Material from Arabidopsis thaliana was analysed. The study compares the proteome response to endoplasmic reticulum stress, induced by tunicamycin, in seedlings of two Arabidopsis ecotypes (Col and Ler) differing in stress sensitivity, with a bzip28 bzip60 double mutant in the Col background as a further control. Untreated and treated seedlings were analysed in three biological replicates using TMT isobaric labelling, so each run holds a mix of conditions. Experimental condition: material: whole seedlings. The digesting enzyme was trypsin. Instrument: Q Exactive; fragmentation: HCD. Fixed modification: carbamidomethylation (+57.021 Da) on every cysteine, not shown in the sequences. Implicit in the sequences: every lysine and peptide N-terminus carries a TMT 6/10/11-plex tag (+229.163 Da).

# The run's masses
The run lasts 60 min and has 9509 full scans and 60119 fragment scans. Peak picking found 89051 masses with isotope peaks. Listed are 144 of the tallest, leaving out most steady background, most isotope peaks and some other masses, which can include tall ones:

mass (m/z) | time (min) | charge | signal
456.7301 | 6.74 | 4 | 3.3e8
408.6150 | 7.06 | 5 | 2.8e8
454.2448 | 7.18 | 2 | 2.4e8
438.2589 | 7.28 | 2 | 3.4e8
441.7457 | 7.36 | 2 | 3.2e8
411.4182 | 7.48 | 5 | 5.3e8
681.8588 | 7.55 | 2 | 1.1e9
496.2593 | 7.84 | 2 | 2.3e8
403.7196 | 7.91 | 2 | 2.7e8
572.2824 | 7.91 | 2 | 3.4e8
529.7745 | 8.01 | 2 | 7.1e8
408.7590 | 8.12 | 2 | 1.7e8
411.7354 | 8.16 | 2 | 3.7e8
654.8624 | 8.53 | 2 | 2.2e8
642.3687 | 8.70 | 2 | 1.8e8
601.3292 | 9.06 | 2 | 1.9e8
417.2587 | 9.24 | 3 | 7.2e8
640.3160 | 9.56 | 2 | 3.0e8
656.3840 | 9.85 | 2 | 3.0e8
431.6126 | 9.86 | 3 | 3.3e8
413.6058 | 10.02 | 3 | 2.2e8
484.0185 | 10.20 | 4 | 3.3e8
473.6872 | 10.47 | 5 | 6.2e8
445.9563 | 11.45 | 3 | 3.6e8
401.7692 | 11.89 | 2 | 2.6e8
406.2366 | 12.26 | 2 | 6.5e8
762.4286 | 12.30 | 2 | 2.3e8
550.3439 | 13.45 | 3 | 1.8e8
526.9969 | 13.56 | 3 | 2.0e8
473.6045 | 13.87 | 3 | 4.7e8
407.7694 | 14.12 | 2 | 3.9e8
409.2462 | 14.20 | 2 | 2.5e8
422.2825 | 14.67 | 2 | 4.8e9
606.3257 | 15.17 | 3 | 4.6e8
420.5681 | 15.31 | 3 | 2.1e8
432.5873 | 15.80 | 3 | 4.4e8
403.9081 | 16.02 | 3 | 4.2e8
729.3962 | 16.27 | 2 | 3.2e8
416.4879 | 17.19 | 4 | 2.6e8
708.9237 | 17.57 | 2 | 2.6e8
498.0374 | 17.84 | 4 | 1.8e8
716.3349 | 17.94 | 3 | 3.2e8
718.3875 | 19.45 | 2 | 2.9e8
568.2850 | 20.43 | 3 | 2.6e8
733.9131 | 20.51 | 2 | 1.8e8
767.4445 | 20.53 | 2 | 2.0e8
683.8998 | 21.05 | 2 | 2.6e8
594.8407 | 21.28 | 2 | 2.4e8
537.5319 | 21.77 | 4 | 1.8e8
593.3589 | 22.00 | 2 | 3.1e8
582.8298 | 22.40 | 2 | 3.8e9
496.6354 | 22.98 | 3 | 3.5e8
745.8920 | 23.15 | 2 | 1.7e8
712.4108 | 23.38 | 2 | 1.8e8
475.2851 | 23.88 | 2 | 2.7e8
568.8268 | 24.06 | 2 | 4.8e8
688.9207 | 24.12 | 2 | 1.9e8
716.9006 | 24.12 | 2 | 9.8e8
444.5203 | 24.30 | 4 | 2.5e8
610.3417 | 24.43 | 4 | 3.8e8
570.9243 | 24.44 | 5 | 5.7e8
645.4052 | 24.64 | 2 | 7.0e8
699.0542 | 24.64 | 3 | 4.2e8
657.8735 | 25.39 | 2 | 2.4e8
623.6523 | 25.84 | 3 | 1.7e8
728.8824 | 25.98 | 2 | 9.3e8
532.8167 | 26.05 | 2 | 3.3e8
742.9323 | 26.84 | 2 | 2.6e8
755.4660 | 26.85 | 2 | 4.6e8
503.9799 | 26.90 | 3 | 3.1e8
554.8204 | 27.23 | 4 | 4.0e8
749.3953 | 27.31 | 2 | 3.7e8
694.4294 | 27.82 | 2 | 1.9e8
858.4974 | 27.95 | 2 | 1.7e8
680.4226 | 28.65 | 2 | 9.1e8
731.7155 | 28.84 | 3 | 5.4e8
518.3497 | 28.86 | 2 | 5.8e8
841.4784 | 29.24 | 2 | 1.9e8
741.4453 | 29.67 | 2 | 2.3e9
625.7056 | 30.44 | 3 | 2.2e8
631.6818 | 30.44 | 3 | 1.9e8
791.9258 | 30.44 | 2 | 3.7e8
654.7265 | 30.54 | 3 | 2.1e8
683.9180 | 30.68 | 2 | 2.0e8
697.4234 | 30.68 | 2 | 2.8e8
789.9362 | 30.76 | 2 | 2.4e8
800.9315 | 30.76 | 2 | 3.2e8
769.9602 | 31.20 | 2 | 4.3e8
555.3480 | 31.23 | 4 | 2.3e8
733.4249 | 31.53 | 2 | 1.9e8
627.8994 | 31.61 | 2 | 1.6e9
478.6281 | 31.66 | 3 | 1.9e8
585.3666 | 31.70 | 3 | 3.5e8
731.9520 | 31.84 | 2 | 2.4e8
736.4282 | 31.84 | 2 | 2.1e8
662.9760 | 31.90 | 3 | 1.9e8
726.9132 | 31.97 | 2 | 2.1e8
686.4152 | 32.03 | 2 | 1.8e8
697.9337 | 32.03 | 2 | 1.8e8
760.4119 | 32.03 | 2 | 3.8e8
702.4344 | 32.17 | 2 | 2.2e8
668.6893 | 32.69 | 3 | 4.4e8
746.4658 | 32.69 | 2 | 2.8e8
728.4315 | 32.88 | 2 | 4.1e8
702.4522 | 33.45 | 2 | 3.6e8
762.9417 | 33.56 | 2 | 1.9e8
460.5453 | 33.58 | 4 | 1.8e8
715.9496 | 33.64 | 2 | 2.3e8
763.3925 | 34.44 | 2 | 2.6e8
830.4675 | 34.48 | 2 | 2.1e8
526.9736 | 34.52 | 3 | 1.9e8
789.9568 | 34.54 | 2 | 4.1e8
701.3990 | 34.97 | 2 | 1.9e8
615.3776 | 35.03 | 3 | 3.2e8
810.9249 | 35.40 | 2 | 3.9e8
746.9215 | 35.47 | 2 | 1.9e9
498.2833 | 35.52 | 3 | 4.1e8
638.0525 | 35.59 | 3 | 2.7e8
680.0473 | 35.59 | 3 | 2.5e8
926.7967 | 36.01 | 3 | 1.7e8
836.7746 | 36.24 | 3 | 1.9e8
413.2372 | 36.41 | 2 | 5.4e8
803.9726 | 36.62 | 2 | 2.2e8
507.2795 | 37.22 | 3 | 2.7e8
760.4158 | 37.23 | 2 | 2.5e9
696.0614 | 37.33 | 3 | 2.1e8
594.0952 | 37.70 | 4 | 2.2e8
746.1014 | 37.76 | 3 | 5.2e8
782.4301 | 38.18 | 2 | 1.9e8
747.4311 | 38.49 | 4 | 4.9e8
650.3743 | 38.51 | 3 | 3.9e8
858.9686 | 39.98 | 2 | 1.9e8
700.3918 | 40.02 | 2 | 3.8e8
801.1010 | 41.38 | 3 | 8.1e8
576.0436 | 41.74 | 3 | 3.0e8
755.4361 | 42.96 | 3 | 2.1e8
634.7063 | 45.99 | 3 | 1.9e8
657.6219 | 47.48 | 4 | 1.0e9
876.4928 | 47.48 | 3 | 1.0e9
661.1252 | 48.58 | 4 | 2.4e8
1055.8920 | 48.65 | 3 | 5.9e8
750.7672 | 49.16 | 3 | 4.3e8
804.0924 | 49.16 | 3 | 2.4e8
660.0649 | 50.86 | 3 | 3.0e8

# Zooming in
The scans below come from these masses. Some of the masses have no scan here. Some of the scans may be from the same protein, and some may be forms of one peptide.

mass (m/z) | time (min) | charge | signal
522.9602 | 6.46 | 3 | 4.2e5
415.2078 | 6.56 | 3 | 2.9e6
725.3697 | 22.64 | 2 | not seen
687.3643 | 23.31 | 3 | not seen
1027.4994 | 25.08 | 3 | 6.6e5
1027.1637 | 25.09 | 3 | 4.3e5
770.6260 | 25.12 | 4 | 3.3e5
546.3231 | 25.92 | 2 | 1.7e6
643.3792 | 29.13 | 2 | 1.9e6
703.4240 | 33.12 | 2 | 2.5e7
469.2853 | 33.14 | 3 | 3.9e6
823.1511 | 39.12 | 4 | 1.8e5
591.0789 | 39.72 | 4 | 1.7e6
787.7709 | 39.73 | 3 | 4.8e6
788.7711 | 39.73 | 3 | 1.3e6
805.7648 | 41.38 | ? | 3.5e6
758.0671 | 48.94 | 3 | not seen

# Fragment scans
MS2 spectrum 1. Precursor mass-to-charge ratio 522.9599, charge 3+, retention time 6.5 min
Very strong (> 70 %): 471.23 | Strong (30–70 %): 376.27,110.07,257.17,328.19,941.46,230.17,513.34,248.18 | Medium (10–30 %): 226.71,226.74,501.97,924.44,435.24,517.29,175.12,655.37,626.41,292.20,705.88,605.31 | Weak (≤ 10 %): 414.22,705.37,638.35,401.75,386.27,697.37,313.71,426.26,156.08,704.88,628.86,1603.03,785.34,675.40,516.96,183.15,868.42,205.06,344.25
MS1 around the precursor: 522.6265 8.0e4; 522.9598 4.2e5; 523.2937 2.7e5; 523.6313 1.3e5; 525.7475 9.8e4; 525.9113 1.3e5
Assignment: RGPDGNDIHK (98%)
Protein: AMP deaminase (AMPD, O80452)
Fragment matches: 471.23 [b7^2]; 376.27 [y1]; 110.07 [imm(H)]; 257.17 [y2^2]; 328.19 [b4^2]; 941.46 [b7]; 230.17 [cleaved tag]; 513.34 [y2]; 924.44 [b7-17]; 517.29 [parent-17^3]; 655.37 [b4]; 626.41 [y3]; 638.35 [b4-17]; 386.27 [b1]; 313.71 [y3^2]; 426.26 [b2-17]; 516.96 [parent-18^3]

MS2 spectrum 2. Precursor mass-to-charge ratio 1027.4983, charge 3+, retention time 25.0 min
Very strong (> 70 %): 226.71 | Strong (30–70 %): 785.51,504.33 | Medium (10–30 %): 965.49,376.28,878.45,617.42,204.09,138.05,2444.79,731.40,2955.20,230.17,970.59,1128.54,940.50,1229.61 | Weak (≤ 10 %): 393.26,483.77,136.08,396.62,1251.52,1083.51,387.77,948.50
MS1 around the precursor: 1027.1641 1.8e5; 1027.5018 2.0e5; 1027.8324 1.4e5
Assignment: AQNTSFSYTSETEDSMTGQPAIQK selected as M+1 (90%)
Protein: Embryo defective 2759 (AN1_LOCUS26616, A0A654GDN5)
Fragment matches: 785.51 [y5]; 504.33 [y2]; 965.49 [b7]; 376.28 [y1]; 878.45 [b6]; 617.42 [y3]; 731.40 [b5]; 230.17 [cleaved tag]; 970.59 [y7]; 1128.54 [b8]; 1229.61 [b9]; 393.26 [y5^2]; 136.08 [imm(Y)]

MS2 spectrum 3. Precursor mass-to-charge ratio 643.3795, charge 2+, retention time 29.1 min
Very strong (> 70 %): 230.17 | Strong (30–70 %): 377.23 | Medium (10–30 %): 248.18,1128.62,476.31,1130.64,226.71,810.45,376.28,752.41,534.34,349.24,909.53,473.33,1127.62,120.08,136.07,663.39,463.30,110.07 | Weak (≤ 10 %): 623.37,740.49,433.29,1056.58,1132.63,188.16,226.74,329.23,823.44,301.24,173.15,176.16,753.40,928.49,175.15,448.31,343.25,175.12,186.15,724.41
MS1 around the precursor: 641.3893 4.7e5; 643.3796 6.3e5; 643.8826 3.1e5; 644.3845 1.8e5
Assignment: FVFEASK (99%)
Protein: HXXXD-type acyl-transferase family protein (AXX17_At4g17870, A0A178V204)
Fragment matches: 230.17 [cleaved tag]; 377.23 [b1]; 476.31 [b2]; 810.45 [y5]; 376.28 [y1]; 752.41 [b4]; 534.34 [y3]; 349.24 [a1]; 909.53 [y6]; 120.08 [imm(F)]; 663.39 [y4]; 463.30 [y2]; 623.37 [b3]; 823.44 [b5]; 448.31 [a2]

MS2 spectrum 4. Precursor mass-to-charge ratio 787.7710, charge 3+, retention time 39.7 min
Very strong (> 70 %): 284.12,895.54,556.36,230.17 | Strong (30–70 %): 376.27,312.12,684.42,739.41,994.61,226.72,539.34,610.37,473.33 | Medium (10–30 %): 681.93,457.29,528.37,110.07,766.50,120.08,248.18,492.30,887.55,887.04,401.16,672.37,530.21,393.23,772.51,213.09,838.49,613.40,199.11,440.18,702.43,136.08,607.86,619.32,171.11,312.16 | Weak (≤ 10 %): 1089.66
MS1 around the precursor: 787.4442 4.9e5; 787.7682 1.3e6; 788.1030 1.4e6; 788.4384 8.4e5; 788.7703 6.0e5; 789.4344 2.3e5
Assignment: LNVPLEVPTSDEVEAYK (90%)
Protein: AMP deaminase (AMPD, O80452)
Fragment matches: 895.54 [b6]; 556.36 [b3]; 230.17 [cleaved tag]; 376.27 [y1]; 739.41 [y4]; 994.61 [b7]; 539.34 [y2]; 610.37 [y3]; 457.29 [b2]; 528.37 [a3]; 766.50 [b5]; 401.16 [internal PTSD]; 530.21 [internal PTSDE]; 838.49 [y5]; 199.11 [internal PT]; 136.08 [imm(Y)]; 171.11 [internal PT-28]

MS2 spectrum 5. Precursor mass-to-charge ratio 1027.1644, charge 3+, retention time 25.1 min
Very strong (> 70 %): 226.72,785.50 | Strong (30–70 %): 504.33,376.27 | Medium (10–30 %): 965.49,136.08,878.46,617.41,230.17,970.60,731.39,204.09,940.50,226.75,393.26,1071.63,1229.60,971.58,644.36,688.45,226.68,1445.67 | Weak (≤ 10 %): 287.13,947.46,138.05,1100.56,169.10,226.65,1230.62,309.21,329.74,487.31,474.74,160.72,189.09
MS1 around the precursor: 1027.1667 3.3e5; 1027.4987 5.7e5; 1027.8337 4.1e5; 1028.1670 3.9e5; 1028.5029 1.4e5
Assignment: AQNTSFSYTSETEDSMTGQPAIQK (99%)
Protein: Embryo defective 2759 (AN1_LOCUS26616, A0A654GDN5)
Fragment matches: 785.50 [y5]; 504.33 [y2]; 376.27 [y1]; 965.49 [b7]; 136.08 [imm(Y)]; 878.46 [b6]; 617.41 [y3]; 230.17 [cleaved tag]; 970.60 [y7]; 731.39 [b5]; 393.26 [y5^2]; 1071.63 [y8]; 1229.60 [b9]; 644.36 [b4]; 688.45 [y4]; 1445.67 [b11]; 287.13 [internal TGQ]; 947.46 [b7-18]; 169.10 [internal PA]; 1230.62 [b9 iso1]; 309.21 [y3^2]; 487.31 [y2-17]; 189.09 [internal TS]

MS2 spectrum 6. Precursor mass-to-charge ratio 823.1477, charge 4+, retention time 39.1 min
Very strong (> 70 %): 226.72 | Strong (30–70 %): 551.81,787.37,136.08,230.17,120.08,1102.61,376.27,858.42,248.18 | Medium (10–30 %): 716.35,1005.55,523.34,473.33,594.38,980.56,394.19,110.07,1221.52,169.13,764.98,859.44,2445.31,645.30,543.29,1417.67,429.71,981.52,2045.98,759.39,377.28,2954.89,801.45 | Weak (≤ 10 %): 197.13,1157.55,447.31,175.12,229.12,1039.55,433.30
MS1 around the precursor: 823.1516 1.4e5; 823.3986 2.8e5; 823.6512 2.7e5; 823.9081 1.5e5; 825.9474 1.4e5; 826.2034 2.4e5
Assignment: GENDAAAM[Oxidation]ESPVFAGANFYPPANEAFK (90%)
Protein: HXXXD-type acyl-transferase family protein (AXX17_At4g17870, A0A178V204)
Fragment matches: 551.81 [y8^2]; 787.37 [b6]; 136.08 [imm(Y)]; 230.17 [cleaved tag]; 120.08 [imm(F)]; 1102.61 [y8]; 376.27 [y1]; 858.42 [b7]; 716.35 [b5]; 1005.55 [y7]; 523.34 [y2]; 594.38 [y3]; 1221.52 [b10]; 169.13 [internal PV-28]; 645.30 [b4]; 543.29 [y8-17^2]; 1417.67 [b12]; 759.39 [a6]; 377.28 [y1 iso1]; 197.13 [internal PV]

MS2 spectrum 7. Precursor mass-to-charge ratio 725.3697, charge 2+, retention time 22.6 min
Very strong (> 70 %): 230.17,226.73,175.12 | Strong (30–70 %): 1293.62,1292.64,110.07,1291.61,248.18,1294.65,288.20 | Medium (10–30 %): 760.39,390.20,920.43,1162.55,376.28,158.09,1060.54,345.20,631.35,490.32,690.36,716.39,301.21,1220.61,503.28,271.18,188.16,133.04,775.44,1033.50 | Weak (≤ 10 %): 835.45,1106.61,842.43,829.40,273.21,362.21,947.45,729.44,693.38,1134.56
Assignment: CLQECLELR (99%)
Protein: AMP deaminase (AMPD, O80452)
Fragment matches: 230.17 [cleaved tag]; 175.12 [y1]; 288.20 [y2]; 760.39 [b4]; 390.20 [b1]; 920.43 [b5]; 1162.55 [b7]; 158.09 [y1-17]; 1060.54 [y8]; 631.35 [b3]; 690.36 [y5]; 503.28 [b2]; 271.18 [y2-17]; 133.04 [imm(C(cam))]; 1033.50 [b6]; 362.21 [a1]; 947.45 [y7]; 1134.56 [a7]

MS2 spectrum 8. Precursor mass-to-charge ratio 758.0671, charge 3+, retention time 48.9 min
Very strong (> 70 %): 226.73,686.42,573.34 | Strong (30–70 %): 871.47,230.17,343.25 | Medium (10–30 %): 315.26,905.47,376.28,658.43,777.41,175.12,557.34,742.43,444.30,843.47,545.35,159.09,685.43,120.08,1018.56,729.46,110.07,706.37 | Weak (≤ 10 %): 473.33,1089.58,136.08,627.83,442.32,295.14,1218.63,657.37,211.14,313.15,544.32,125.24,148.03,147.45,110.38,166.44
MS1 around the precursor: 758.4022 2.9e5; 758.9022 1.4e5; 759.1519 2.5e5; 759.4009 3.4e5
Assignment: LVDQGEPSQALQAVVMAMR (99%)
Protein: C2HC zinc finger plants domain-containing protein (MCA23.17, F4JYP3)
Fragment matches: 871.47 [b6]; 230.17 [cleaved tag]; 343.25 [b1]; 315.26 [a1]; 905.47 [y8]; 777.41 [y7]; 175.12 [y1]; 557.34 [b3]; 742.43 [b5]; 843.47 [a6]; 1018.56 [y9]; 706.37 [y6]; 1089.58 [y10]; 442.32 [b2]; 295.14 [internal PSQ-18]; 313.15 [internal PSQ]

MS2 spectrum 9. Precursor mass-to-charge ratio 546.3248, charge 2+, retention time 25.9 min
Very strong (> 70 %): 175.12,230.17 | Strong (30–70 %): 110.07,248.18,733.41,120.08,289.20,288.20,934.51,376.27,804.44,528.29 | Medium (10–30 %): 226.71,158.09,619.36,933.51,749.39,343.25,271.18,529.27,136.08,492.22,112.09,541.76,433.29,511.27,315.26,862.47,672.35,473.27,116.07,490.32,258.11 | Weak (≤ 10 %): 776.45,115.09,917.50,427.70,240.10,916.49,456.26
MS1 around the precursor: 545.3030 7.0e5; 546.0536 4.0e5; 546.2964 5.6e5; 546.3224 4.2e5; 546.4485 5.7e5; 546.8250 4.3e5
Assignment: LFENALR (90%)
Protein: 26S proteasome non-ATPase regulatory subunit 11 homolog (RPN6, Q9LP45)
Fragment matches: 175.12 [y1]; 230.17 [cleaved tag]; 733.41 [b4]; 120.08 [imm(F)]; 288.20 [y2]; 804.44 [b5]; 158.09 [y1-17]; 619.36 [b3]; 749.39 [y6]; 343.25 [b1]; 271.18 [y2-17]; 112.09 [imm(R-17)]; 315.26 [a1]; 490.32 [b2]; 776.45 [a5]; 456.26 [y4-17]

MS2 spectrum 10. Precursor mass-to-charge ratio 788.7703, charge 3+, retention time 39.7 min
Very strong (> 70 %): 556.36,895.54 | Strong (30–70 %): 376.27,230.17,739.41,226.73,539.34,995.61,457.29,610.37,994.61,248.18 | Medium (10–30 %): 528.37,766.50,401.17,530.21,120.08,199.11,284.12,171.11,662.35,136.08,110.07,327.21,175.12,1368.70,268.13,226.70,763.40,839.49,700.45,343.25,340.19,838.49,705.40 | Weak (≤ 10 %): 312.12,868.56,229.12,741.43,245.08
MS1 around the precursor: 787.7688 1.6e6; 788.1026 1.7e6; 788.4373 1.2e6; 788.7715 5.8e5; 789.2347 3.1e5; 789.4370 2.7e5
Assignment: LNVPLEVPTSDEVEAYK selected as M+3 (99%)
Protein: AMP deaminase (AMPD, O80452)
Fragment matches: 556.36 [b3]; 895.54 [b6]; 376.27 [y1]; 230.17 [cleaved tag]; 739.41 [y4]; 539.34 [y2]; 995.61 [b7 iso1]; 457.29 [b2]; 610.37 [y3]; 994.61 [b7]; 528.37 [a3]; 766.50 [b5]; 401.17 [internal PTSD]; 530.21 [internal PTSDE]; 199.11 [internal PT]; 171.11 [internal PT-28]; 136.08 [imm(Y)]; 839.49 [y5 iso1]; 343.25 [b1]; 340.19 [internal PLE]; 838.49 [y5]; 229.12 [internal EV]; 245.08 [internal DE]

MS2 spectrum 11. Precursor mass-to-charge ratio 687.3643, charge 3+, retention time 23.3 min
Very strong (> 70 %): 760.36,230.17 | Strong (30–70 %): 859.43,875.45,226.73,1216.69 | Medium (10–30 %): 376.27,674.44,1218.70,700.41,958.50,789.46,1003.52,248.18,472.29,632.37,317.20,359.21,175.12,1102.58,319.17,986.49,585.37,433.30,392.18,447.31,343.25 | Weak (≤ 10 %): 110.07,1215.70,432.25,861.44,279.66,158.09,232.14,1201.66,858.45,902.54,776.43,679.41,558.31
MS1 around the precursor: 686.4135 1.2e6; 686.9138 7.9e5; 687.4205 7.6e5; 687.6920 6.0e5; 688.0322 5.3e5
Assignment: SPGSSDVVVQNESLLSGR (99%)
Protein: hypothetical protein (AT9943_LOCUS15640, A0A7G2F313)
Fragment matches: 760.36 [b6]; 230.17 [cleaved tag]; 859.43 [b7]; 875.45 [y8]; 958.50 [b8]; 1003.52 [y9]; 632.37 [y6]; 317.20 [b1]; 175.12 [y1]; 1102.58 [y10]; 319.17 [y3]; 986.49 [y9-17]; 432.25 [y4]; 158.09 [y1-17]; 232.14 [y2]; 558.31 [b4]

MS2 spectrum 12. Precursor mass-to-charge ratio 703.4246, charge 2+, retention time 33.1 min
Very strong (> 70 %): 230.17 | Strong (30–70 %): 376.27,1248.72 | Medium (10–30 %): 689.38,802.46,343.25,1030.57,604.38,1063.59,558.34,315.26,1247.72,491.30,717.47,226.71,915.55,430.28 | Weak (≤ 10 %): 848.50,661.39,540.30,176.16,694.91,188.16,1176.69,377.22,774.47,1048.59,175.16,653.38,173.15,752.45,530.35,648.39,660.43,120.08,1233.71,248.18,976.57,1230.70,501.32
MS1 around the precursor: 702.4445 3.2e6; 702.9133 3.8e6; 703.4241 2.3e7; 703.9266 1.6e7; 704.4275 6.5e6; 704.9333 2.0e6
Assignment: LSQMILDK (99%)
Protein: 26S proteasome non-ATPase regulatory subunit 11 homolog (RPN6, Q9LP45)
Fragment matches: 230.17 [cleaved tag]; 376.27 [y1]; 689.38 [b4]; 802.46 [b5]; 343.25 [b1]; 1030.57 [b7]; 604.38 [y3]; 1063.59 [y7]; 558.34 [b3]; 315.26 [a1]; 491.30 [y2]; 717.47 [y4]; 915.55 [b6]; 430.28 [b2]; 848.50 [y5]; 661.39 [a4]; 694.91 [parent-17^2]; 774.47 [a5]; 530.35 [a3]; 976.57 [y6]

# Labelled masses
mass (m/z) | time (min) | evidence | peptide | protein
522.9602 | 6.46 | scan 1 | RGPDGNDIHK | AMPD
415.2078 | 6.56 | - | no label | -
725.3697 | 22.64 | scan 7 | CLQECLELR | AMPD
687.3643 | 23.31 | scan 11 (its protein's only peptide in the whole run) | SPGSSDVVVQNESLLSGR | hypothetical protein (A0A7G2F313) (rests on one peptide)
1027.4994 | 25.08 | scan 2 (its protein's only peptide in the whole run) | AQNTSFSYTSETEDSMTGQPAIQK selected as M+1 | Embryo defective 2759 (A0A654GDN5) (rests on one peptide)
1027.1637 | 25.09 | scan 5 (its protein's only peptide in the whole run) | AQNTSFSYTSETEDSMTGQPAIQK | Embryo defective 2759 (A0A654GDN5) (rests on one peptide)
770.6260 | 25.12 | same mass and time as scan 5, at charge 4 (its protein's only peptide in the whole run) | AQNTSFSYTSETEDSMTGQPAIQK | Embryo defective 2759 (A0A654GDN5) (rests on one peptide)
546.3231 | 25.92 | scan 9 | LFENALR | RPN6
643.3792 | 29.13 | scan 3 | FVFEASK | HXXXD-type acyl-transferase family protein (A0A178V204)
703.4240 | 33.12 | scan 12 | LSQMILDK | RPN6
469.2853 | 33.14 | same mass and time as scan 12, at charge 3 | LSQMILDK | RPN6
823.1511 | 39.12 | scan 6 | GENDAAAM[Oxidation]ESPVFAGANFYPPANEAFK | HXXXD-type acyl-transferase family protein (A0A178V204)
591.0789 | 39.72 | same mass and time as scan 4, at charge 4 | LNVPLEVPTSDEVEAYK | AMPD
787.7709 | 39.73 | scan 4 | LNVPLEVPTSDEVEAYK | AMPD
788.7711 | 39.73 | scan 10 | LNVPLEVPTSDEVEAYK selected as M+3 | AMPD
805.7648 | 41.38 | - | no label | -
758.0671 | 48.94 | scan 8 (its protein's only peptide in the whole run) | LVDQGEPSQALQAVVMAMR | MCA23.17 (rests on one peptide)

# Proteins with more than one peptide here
- Scans 1, 4, 7 and 10: 3 peptides of AMP deaminase (AMPD, O80452). These scans cover residues 233-258 and 795-804 of its 839 residues.
- Scans 3 and 6: 2 peptides of HXXXD-type acyl-transferase family protein (AXX17_At4g17870, A0A178V204). These scans cover residues 181-207 and 224-230 of its 446 residues.
- Scans 9 and 12: 2 peptides of 26S proteasome non-ATPase regulatory subunit 11 homolog (RPN6, Q9LP45). These scans cover residues 297-303 and 361-368 of its 419 residues.